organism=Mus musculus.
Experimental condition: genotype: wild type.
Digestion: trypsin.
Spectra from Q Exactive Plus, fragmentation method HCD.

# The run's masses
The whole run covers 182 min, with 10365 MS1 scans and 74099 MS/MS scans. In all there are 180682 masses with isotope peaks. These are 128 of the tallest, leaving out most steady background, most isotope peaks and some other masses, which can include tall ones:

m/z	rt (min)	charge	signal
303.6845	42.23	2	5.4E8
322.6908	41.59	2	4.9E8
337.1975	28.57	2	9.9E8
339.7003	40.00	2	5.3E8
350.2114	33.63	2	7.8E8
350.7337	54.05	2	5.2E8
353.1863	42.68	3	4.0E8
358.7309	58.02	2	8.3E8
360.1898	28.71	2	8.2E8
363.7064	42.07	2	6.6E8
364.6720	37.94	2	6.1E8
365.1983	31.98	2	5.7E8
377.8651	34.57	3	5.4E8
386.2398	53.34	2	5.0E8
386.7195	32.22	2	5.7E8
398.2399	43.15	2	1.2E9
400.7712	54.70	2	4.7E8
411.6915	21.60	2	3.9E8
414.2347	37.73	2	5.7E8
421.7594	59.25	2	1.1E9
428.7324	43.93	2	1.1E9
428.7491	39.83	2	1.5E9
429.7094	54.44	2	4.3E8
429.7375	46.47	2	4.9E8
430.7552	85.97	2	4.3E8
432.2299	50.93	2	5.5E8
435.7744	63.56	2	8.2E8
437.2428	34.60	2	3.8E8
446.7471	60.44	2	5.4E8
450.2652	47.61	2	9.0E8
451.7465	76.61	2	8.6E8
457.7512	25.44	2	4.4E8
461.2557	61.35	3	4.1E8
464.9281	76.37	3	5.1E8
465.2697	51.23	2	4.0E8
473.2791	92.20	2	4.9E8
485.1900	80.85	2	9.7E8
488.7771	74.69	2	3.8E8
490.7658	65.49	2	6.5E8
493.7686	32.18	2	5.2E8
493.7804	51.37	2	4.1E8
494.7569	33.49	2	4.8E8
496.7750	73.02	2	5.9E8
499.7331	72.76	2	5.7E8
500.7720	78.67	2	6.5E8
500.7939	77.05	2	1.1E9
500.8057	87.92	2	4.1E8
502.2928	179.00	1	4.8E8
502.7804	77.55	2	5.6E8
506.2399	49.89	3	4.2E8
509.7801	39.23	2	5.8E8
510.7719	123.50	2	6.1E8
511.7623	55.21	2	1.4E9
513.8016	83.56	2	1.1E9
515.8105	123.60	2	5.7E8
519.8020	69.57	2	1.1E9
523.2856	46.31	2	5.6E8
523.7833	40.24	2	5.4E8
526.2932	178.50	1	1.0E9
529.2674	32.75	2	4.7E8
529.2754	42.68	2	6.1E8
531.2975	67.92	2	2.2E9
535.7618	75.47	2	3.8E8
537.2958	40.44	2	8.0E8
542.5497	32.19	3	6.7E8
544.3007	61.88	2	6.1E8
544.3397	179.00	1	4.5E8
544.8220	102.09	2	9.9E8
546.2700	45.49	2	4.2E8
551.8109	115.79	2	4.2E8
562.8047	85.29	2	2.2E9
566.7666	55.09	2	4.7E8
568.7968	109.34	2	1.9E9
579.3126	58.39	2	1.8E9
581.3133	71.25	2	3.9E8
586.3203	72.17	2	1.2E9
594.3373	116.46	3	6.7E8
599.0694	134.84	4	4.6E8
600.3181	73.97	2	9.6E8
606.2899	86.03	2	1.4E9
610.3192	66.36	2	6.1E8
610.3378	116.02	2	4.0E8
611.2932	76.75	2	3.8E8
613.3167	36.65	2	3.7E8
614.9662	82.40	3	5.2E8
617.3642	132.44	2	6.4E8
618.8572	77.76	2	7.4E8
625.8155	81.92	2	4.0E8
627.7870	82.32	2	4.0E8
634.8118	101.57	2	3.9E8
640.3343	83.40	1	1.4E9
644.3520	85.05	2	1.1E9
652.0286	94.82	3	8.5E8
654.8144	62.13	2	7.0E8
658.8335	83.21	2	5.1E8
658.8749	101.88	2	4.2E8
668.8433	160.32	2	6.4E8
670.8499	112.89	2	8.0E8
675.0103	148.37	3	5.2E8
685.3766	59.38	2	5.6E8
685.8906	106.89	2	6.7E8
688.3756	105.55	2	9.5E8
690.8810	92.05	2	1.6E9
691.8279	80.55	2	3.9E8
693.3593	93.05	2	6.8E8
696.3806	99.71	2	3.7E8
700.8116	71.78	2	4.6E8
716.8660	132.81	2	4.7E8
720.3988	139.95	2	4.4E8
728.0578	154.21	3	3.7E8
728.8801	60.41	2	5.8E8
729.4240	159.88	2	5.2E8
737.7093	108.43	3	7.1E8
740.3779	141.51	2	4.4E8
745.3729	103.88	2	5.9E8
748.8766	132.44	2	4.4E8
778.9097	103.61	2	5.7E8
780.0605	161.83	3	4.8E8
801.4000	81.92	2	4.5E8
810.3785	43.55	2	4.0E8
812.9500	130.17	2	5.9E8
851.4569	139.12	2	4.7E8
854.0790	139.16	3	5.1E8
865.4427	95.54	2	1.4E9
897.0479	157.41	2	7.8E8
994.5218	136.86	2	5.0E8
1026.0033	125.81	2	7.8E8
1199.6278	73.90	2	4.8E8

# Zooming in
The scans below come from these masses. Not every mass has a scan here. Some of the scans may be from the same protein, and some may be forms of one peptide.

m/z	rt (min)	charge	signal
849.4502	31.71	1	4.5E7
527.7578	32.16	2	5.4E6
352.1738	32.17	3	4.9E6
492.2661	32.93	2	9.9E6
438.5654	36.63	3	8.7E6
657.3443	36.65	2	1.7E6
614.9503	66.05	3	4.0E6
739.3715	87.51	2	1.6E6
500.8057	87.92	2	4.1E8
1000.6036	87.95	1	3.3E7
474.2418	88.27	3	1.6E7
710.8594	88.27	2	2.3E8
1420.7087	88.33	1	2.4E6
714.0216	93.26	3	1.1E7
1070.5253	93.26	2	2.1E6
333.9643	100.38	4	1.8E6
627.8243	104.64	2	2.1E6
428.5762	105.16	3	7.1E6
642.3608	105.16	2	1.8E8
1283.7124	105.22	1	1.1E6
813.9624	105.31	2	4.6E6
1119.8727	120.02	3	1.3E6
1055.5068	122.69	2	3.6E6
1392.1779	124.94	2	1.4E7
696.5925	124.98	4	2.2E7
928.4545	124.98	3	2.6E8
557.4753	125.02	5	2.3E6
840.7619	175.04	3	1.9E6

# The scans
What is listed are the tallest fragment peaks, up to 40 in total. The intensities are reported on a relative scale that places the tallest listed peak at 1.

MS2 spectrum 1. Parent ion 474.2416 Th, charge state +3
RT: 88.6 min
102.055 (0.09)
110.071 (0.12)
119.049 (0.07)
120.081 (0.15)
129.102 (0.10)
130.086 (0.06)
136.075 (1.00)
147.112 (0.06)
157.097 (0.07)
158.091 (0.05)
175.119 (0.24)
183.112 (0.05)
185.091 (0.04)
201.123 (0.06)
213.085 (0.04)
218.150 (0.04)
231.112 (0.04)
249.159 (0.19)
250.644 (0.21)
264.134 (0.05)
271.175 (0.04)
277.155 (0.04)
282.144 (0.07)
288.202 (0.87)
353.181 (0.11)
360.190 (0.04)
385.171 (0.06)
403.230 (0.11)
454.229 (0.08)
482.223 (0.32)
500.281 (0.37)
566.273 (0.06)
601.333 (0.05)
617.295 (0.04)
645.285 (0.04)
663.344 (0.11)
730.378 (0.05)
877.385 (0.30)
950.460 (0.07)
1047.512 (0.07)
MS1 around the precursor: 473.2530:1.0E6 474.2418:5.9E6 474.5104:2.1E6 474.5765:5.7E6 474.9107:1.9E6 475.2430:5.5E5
Annotation:
175.119: y1 +R
288.202: y2 +L
403.230: y3 +D
500.281: y4 +P
250.644: y4++
663.344: y5 +Y
950.460: y8 +SAE
1047.512: y9 +P
277.155: b2 +LY
158.091: y1-NH3
271.175: y2-NH3
249.159: a2
157.097: int. PS-CO
185.091: int. PS
213.085: int. PD
264.134: int. PPS-H2O
282.144: int. PPS
353.181: int. PPSA
385.171: int. PSAE
482.223: int. PPSAE
645.285: int. PPSAEY
102.055: imm E
136.075: imm Y
Suggested sequence: LYPPSAEYPDLR [high]

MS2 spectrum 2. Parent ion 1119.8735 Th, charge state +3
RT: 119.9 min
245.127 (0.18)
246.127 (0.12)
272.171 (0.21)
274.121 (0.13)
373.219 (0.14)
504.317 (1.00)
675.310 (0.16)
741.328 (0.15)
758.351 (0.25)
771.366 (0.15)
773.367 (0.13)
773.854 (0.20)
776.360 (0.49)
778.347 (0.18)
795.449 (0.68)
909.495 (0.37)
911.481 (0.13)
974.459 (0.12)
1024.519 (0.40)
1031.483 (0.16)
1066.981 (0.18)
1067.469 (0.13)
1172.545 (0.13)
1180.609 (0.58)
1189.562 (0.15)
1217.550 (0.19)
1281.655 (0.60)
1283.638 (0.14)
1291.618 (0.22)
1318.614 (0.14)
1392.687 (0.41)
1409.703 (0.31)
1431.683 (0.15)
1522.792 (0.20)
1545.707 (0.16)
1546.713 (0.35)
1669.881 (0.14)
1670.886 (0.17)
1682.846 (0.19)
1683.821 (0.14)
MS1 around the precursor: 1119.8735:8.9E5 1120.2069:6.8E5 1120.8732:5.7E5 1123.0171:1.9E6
Annotation: none
Suggested sequence: unidentified

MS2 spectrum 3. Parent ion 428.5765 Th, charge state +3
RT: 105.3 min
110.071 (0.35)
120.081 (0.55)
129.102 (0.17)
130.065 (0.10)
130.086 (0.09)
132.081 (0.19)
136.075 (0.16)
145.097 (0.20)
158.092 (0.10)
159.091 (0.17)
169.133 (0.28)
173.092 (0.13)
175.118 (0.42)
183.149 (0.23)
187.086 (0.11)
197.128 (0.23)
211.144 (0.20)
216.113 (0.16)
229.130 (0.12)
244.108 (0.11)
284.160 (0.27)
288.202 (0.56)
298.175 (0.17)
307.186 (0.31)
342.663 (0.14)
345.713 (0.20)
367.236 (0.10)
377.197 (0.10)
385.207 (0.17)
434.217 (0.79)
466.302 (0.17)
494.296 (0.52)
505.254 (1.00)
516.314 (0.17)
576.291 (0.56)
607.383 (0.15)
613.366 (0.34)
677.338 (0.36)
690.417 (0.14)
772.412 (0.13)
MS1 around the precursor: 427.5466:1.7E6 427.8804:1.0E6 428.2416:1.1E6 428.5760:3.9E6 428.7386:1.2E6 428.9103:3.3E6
Annotation:
175.118: y1 +R
377.197: y3 +MA
434.217: y4 +G
505.254: y5 +A
576.291: y6 +A
677.338: y7 +T
197.128: b2 +PV
284.160: b3 +S
494.296: b5 +PL
607.383: b6 +L
158.092: y1-NH3
229.130: y2-NH3
772.412: y8-H2O
690.417: b7-H2O
169.133: a2
466.302: a5
145.097: int. TA-CO
173.092: int. TA
183.149: int. PL-CO
211.144: int. PL
298.175: int. SPL
Suggested sequence: PVSPLLTAAGMAR [high]

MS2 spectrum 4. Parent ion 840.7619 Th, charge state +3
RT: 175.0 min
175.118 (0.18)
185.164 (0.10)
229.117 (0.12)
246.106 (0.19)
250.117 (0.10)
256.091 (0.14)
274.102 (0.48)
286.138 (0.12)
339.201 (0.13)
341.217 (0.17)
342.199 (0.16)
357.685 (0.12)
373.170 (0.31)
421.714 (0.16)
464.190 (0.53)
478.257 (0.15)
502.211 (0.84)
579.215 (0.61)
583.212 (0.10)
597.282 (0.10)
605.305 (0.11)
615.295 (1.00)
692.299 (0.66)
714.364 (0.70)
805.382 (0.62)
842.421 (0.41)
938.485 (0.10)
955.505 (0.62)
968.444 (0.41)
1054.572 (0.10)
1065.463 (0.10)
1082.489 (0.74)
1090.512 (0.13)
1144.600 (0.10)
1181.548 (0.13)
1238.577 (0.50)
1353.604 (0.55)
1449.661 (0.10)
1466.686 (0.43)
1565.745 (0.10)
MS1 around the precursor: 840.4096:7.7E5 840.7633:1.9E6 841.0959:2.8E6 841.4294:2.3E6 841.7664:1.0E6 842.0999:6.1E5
Annotation:
175.118: y1 +R
464.190: y3 +C(+57.02)E
579.215: y4 +D
692.299: y5 +I
805.382: y6 +L
968.444: y7 +Y
1082.489: y8 +N
1181.548: y9 +V
1238.577: y10 +G
1353.604: y11 +D
1466.686: y12 +I
1565.745: y13 +V
274.102: b2 +(+57.02)-SE
373.170: b3 +V
502.211: b4 +E
615.295: b5 +L
714.364: b6 +V
842.421: b7 +Q
955.505: b8 +L
1054.572: b9 +V
1065.463: y8-NH3
1449.661: y12-NH3
256.091: b2-H2O
597.282: b5-H2O
938.485: b8-NH3
246.106: a2
229.117: int. EV
286.138: int. IDG
341.217: int. LVQ
342.199: int. VEL
Suggested sequence: (+57.02)-SEVELVQLVIDGVNYLIDC(+57.02)ER [low] / SE(+57.02)VELVQLVIDGVNYLIDC(+57.02)ER [very low]
Same sequence; the site is what is uncertain.

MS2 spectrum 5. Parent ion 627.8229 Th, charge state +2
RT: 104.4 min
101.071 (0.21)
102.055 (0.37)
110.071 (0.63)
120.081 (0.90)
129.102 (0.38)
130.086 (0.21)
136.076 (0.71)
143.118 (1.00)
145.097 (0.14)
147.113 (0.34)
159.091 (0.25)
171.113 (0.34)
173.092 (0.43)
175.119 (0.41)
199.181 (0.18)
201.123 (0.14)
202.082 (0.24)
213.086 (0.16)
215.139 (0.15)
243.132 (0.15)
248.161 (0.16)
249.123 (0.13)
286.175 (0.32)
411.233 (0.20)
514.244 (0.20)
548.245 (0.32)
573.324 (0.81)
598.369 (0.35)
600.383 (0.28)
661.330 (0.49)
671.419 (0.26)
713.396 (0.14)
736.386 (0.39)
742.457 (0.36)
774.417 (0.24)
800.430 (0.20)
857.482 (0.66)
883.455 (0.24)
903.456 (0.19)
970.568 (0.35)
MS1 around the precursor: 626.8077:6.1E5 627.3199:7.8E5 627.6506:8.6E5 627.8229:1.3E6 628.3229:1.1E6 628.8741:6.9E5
Annotation:
147.113: y1 +K
248.161: y2 +T
573.324: y5 +PDL
736.386: y6 +Y
883.455: y7 +F
171.113: b2 +GL
129.102: y1-H2O
130.086: y1-NH3
143.118: a2
120.081: imm F
136.076: imm Y
Suggested sequence: GLSNFYPDLTK [high]

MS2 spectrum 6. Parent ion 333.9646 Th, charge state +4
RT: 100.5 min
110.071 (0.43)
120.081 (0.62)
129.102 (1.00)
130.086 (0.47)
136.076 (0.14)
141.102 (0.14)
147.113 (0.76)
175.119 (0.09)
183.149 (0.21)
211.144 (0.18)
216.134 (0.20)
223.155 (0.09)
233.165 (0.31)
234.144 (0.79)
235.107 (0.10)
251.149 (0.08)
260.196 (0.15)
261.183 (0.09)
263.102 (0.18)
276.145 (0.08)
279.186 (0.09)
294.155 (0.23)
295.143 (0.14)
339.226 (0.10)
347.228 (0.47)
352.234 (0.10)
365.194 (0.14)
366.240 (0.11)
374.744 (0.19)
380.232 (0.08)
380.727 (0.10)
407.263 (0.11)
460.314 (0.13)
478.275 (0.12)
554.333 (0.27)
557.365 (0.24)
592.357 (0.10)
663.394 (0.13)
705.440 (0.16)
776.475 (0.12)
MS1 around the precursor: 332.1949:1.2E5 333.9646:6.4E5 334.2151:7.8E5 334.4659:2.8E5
Annotation:
147.113: y1 +K
234.144: y2 +S
347.228: y3 +L
460.314: y4 +L
557.365: y5 +P
279.186: y5++
365.194: b4
478.275: b5 +I
663.394: b6 +K(+57.02)
776.475: b7 +L
129.102: y1-H2O
130.086: y1-NH3
216.134: y2-H2O
380.232: b7-NH3++
183.149: int. LP-CO
211.144: int. LP
223.155: int. HI-CO
251.149: int. HI
294.155: int. GVH
110.071: imm H
Suggested sequence: AGVHIK(+57.02)LPLLSK [medium] / (+57.02)-AGVHIKLPLLSK [very low] / AGVH(+57.02)IKLPLLSK [very low]
Same sequence; the site is what is uncertain.

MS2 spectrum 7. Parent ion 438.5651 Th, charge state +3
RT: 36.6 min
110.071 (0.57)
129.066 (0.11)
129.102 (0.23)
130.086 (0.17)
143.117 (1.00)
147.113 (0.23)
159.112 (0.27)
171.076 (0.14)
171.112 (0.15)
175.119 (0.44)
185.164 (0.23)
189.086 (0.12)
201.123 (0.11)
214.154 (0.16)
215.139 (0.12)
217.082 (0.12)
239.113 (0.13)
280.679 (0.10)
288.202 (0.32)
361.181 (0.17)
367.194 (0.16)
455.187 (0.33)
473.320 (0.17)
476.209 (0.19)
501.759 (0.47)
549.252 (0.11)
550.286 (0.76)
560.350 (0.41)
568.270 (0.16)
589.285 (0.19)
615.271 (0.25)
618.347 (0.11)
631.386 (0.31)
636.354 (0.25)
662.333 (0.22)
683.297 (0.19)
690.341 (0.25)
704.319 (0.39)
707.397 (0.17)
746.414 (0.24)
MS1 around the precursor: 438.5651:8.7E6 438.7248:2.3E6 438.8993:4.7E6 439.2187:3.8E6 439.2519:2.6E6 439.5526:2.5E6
Annotation:
175.119: y1 +R
288.202: y2 +I
473.320: y3 +K(+57.02)
560.350: y4 +S
280.679: y4++
631.386: y5 +A
746.414: y6 +D
239.113: b2 +HT
455.187: b4 +TD
568.270: b5 +L
683.297: b6 +D
110.071: imm H
Suggested sequence: HTTDLDASK(+57.02)IR [fairly high]

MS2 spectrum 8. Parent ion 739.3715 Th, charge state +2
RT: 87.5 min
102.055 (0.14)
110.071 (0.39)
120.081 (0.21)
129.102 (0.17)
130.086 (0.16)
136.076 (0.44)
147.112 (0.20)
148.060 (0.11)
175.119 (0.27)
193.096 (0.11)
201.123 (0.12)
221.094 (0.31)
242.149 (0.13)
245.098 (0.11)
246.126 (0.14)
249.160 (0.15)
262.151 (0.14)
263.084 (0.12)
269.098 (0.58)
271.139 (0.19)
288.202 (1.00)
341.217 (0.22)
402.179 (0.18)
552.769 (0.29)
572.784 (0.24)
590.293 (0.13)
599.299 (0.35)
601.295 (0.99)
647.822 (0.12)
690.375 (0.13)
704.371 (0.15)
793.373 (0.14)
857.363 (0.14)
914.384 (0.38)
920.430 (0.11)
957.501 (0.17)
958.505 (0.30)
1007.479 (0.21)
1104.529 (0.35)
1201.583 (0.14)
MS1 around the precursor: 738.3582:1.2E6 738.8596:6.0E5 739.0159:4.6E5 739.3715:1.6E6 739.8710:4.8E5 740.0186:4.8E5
Annotation:
175.119: y1 +R
288.202: y2 +L
1007.479: y8
1104.529: y9 +P
552.769: y9++
1201.583: y10 +P
601.295: y10++
249.160: a2
136.076: imm Y
Suggested sequence: LYPPSAE(+57.02)YPDLR [low] / LYPPSAEYPD(+57.02)LR [very low]
Same sequence; the site is what is uncertain.

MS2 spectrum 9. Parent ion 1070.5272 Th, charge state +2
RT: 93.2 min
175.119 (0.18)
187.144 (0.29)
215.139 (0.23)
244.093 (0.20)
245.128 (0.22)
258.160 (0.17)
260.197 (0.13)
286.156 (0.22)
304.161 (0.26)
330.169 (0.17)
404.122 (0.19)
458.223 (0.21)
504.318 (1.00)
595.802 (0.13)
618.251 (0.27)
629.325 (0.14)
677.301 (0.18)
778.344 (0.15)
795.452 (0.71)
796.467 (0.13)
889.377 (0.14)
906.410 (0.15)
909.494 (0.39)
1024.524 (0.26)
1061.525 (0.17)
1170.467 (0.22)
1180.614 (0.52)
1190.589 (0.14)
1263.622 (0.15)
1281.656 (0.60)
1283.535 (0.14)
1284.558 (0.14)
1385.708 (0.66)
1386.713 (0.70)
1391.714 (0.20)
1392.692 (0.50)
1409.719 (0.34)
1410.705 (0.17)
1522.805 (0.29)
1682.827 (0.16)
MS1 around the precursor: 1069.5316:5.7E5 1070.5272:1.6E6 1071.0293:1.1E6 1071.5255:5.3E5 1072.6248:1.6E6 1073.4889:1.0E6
Annotation:
260.197: y2 +IK
504.318: y4 +PF
795.452: y7 +PGH
909.494: y8 +N
1024.524: y9 +D
1180.614: y11 +GV
1281.656: y12 +T
1409.719: y13 +Q
1522.805: y14 +I
1682.827: y15 +C(+57.02)
215.139: b2 +TL
330.169: b3 +D
458.223: b4 +Q
618.251: b5 +C(+57.02)
1391.714: y13-H2O
1392.692: y13-NH3
187.144: a2
1061.525: parent-H2O++
244.093: int. DQ
245.128: int. PF
404.122: int. DQC(+57.02)
Suggested sequence: TLDQC(+57.02)IQTGVDNPGHPFIK [high]

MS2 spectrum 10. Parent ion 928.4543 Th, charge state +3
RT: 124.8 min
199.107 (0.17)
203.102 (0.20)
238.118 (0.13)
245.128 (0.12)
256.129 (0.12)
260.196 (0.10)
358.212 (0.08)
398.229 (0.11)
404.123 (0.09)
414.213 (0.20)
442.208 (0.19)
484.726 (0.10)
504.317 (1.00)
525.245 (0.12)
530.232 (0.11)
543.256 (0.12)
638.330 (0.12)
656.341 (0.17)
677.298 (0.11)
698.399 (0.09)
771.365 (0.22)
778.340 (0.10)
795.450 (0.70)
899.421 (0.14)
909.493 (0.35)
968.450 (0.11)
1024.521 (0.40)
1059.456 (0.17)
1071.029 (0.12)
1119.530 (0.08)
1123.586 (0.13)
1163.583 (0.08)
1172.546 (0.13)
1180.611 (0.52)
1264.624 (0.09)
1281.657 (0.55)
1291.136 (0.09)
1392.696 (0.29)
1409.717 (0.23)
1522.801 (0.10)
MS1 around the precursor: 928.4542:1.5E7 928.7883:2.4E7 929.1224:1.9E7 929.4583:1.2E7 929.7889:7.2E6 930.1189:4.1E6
Against scan 9, the neutral mass is about 643.30 Da heavier. The peaks in common include scan 9's y4, y7, y8, y9, y11, y12, y13 and y14.
Annotation:
260.196: y2 +IK
504.317: y4 +PF
698.399: y6 +GH
795.450: y7 +P
398.229: y7++
909.493: y8 +N
1024.521: y9 +D
1123.586: y10 +V
1180.611: y11 +G
1281.657: y12 +T
1409.717: y13 +Q
1522.801: y14 +I
1291.136: y23++
203.102: b2 +TT
1264.624: y12-NH3
1392.696: y13-NH3
199.107: int. TP
238.118: int. PTG-H2O
245.128: int. PF
256.129: int. PTG
358.212: int. PFI
404.123: int. DQC(+57.02)
442.208: int. PTGW
543.256: int. PTGWT
656.341: int. PTGWTL
Suggested sequence: TTPTGWTLDQC(+57.02)IQTGVDNPGHPFIK [high]

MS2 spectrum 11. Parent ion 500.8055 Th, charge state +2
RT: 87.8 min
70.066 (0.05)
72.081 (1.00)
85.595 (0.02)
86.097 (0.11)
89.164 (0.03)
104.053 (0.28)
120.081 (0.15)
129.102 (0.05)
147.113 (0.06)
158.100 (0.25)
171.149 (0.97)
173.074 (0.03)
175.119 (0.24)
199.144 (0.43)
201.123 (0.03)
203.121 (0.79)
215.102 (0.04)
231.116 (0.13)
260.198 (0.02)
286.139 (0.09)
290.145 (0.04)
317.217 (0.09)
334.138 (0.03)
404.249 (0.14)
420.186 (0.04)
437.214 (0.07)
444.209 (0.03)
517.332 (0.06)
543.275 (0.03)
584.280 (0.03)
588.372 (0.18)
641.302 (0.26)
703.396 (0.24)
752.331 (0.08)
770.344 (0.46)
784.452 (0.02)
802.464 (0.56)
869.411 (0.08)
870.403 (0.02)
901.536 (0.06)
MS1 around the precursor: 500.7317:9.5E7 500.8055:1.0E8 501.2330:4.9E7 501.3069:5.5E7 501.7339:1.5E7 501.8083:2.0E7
Annotation:
147.113: y1 +K
260.198: y2 +L
317.217: y3 +G
404.249: y4 +S
517.332: y5 +L
588.372: y6 +A
703.396: y7 +D
802.464: y8 +V
901.536: y9 +V
199.144: b2 +VV
129.102: y1-H2O
784.452: y8-H2O
171.149: a2
201.123: int. LS
215.102: int. VD
286.139: int. VDA
72.081: imm V
86.097: imm L/I
Suggested sequence: VVVDALSGLK [high]
Probably co-isolated: MVEGFFDR (2+, m/z 500.73): y1 175.119, b2 231.116, y2 290.145, y3 437.214, y4 584.280, y5 641.302, y6 770.344, y7 869.411

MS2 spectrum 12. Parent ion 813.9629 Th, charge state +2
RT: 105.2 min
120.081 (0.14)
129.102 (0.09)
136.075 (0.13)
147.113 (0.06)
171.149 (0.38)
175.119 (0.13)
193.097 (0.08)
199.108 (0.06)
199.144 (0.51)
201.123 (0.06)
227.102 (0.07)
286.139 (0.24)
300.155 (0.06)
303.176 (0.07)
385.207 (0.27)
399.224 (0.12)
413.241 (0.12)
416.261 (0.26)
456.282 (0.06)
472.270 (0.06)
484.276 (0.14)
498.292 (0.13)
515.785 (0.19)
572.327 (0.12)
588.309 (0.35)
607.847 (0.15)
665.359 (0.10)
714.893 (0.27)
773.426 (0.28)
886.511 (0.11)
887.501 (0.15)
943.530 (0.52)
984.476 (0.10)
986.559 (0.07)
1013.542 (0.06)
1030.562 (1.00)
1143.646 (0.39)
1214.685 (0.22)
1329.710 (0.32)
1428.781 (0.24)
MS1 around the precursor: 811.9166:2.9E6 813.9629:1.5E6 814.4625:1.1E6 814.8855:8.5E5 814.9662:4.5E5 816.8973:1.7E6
Relative to scan 11, the neutral mass is about 626.31 Da heavier. The peaks in common include scan 11's b2. Shifted by that mass: scan 11's y1 to 773.426 (y7 here), y2 to 886.511 (y8 here), y3 to 943.530 (y9 here), y4 to 1030.562 (y10 here), y5 to 1143.646 (y11 here).
Annotation:
175.119: y1 +R
303.176: y3 +AG
416.261: y4 +L
588.309: y6 +GD
773.426: y7 +K(+57.02)
886.511: y8 +L
943.530: y9 +G
472.270: y9++
1030.562: y10 +S
515.785: y10++
1143.646: y11 +L
572.327: y11++
1214.685: y12 +A
607.847: y12++
1329.710: y13 +D
665.359: y13++
1428.781: y14 +V
714.893: y14++
199.144: b2 +VV
413.241: b4 +VD
484.276: b5 +A
1013.542: y10-NH3
171.149: a2
456.282: a5
201.123: int. LS
286.139: int. VDA
300.155: int. DAL
385.207: int. VVDA
399.224: int. VDAL
Suggested sequence: VVVDALSGLK(+57.02)GDLAGR [medium]

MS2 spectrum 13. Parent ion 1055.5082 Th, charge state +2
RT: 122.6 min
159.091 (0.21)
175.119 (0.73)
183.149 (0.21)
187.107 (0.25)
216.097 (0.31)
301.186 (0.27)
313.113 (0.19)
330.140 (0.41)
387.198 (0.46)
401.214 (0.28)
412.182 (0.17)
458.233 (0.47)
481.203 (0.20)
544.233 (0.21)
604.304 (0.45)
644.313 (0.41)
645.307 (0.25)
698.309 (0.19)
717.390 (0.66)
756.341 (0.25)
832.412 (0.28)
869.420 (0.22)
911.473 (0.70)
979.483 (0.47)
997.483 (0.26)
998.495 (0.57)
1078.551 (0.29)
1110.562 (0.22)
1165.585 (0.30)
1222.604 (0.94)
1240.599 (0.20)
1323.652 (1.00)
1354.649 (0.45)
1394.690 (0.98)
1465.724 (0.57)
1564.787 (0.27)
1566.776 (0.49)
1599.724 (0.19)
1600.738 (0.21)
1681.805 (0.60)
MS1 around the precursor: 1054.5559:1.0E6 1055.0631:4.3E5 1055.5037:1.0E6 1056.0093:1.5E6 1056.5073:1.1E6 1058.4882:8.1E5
Annotation:
175.119: y1 +R
604.304: y5
717.390: y6 +I
832.412: y7 +D
979.483: y8 +F
1078.551: y9 +V
1165.585: y10 +S
1222.604: y11 +G
1323.652: y12 +T
1394.690: y13 +A
1465.724: y14 +A
1566.776: y15 +T
1681.805: y16 +D
216.097: b2 +(+57.02)-GT
330.140: b4 +GG
544.233: b6 +VD
698.309: b8-H2O
187.107: int. SV
Suggested sequence: (+57.02)-GTGGVDTAATGSVFDISNLDR [low]

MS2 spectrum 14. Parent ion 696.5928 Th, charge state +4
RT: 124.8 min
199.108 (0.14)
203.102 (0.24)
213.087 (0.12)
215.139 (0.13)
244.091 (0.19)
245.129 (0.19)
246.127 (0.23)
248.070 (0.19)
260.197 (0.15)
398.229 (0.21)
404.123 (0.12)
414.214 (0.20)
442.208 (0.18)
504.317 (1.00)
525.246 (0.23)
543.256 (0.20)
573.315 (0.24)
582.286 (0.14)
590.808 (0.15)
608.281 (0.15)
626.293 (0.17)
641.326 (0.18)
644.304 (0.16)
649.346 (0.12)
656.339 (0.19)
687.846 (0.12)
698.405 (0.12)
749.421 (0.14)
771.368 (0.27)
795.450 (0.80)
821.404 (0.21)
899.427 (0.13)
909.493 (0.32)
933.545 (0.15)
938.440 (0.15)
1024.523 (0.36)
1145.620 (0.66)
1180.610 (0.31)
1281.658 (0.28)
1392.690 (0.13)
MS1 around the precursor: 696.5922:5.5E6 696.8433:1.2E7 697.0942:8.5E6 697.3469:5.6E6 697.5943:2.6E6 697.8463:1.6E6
The same neutral mass as scan 10, in a different charge state and at about the same time. Shared peaks include that scan's y2, y4, y7, y7++, y8, y9, y11 and y12.
Annotation:
260.197: y2 +IK
504.317: y4 +PF
795.450: y7 +PGH
398.229: y7++
909.493: y8 +N
1024.523: y9 +D
1180.610: y11 +GV
590.808: y11++
1281.658: y12 +T
641.326: y12++
203.102: b2 +TT
644.304: b6
1392.690: y13-NH3
626.293: b6-H2O
199.108: int. TP
215.139: int. TL
244.091: int. DQ
245.129: int. PF
404.123: int. DQC(+57.02)
442.208: int. PTGW
543.256: int. PTGWT
649.346: int. PGHPFI
656.339: int. PTGWTL
Suggested sequence: TTPTGWTLDQC(+57.02)IQTGVDNPGHPFIK [fairly high]

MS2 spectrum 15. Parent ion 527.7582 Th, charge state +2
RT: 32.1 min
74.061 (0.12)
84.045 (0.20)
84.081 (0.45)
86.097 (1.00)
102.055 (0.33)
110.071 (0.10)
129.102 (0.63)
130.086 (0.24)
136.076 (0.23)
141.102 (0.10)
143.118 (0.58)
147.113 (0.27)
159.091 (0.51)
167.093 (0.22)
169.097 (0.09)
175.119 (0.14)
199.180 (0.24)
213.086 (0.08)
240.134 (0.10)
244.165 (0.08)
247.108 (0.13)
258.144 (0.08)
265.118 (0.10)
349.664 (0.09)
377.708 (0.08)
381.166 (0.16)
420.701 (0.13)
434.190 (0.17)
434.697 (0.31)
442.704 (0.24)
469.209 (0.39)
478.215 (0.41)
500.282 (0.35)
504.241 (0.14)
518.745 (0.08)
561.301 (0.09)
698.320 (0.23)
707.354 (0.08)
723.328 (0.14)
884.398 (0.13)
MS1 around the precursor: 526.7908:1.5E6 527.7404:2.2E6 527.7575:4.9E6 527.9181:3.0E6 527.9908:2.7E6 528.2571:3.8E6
Annotation:
147.113: y1 +K
504.241: y4 +NNE
698.320: y5 +H(+57.02)
349.664: y5++
884.398: y6 +W
442.704: y6++
129.102: y1-H2O
130.086: y1-NH3
258.144: y2-H2O
434.190: y6-NH3++
143.118: a2
381.166: int. WH(+57.02)
84.045: imm E-H2O
84.081: imm K-NH3
86.097: imm L/I
102.055: imm E
110.071: imm H
159.091: imm W
Suggested sequence: GIWH(+57.02)NNEK [fairly high]

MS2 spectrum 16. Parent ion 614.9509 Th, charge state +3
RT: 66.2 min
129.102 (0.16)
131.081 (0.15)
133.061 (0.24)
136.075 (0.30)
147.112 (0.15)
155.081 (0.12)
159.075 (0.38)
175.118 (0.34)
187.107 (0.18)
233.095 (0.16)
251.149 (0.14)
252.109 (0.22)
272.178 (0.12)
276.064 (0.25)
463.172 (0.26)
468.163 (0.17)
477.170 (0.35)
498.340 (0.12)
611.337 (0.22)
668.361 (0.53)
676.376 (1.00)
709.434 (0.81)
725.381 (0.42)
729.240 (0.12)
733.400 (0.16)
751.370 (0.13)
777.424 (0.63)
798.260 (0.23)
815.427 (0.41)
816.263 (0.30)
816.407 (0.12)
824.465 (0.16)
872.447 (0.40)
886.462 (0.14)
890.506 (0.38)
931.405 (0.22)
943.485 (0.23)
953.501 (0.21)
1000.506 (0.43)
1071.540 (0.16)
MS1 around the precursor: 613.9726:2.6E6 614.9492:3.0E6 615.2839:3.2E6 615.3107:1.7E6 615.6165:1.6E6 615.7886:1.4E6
Annotation:
175.118: y1 +R
676.376: y6
777.424: y7 +T
890.506: y8 +L
252.109: b2 +HN
729.240: b6
477.170: b8++ +SH
798.260: b7-H2O
468.163: b8-H2O++
136.075: imm Y
Suggested sequence: HNN(+0.98)C(+57.02)MASHLTPAVYAR [medium]

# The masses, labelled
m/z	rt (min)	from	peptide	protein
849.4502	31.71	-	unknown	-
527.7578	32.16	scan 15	GIWH(+57.02)NNEK	Ckmt1
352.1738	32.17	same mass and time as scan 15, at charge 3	GIWH(+57.02)NNEK	Ckmt1
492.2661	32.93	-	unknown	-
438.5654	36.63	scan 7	HTTDLDASK(+57.02)IR	Ckmt1
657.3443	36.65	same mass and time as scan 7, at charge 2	HTTDLDASK(+57.02)IR	Ckmt1
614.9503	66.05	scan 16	HNN(+0.98)C(+57.02)MASHLTPAVYAR (uncertain)	Ckmt1, if the peptide is right
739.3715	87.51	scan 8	LYPPSAE(+57.02)YPDLR (only a guess)	Ckmt1, if the peptide is right
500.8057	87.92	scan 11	VVVDALSGLK	Ckmt1
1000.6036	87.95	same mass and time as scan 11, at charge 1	VVVDALSGLK	Ckmt1
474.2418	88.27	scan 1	LYPPSAEYPDLR	Ckmt1
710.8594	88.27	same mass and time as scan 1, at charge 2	LYPPSAEYPDLR	Ckmt1
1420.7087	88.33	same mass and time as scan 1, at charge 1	LYPPSAEYPDLR	Ckmt1
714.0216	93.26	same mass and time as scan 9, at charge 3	TLDQC(+57.02)IQTGVDNPGHPFIK	Ckmt1 (or a close relative)
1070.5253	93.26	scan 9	TLDQC(+57.02)IQTGVDNPGHPFIK	Ckmt1 (or a close relative)
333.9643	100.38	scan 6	AGVHIK(+57.02)LPLLSK (site uncertain)	Ckmt1
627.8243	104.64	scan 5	GLSNFYPDLTK	Stxbp5l
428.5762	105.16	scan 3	PVSPLLTAAGMAR	Ckmt1
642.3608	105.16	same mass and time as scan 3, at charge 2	PVSPLLTAAGMAR	Ckmt1
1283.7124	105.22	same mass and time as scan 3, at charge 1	PVSPLLTAAGMAR	Ckmt1
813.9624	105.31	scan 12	VVVDALSGLK(+57.02)GDLAGR (uncertain)	Ckmt1, if the peptide is right
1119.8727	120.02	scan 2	unknown	-
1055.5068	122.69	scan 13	(+57.02)-GTGGVDTAATGSVFDISNLDR (only a guess)	Ckmt1, if the peptide is right
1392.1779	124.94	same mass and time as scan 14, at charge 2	TTPTGWTLDQC(+57.02)IQTGVDNPGHPFIK	Ckmt1
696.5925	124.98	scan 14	TTPTGWTLDQC(+57.02)IQTGVDNPGHPFIK	Ckmt1
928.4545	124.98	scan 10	TTPTGWTLDQC(+57.02)IQTGVDNPGHPFIK	Ckmt1
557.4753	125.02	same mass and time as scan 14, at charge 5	TTPTGWTLDQC(+57.02)IQTGVDNPGHPFIK	Ckmt1
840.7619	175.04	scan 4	(+57.02)-SEVELVQLVIDGVNYLIDC(+57.02)ER (only a guess)	Ckmt1, if the peptide is right

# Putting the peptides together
- Scans 1, 3, 6, 7, 9, 10, 11, 14 and 15: 8 peptides of Creatine kinase U-type, mitochondrial (Ckmt1, P30275). These scans cover residues 47-58, 80-104, 141-151, 191-200, 231-243, 250-257 and 327-338 of its 418 residues. 1 of the peptides could also come from a close relative. Scans 4, 8, 12, 13 and 16 may belong here too.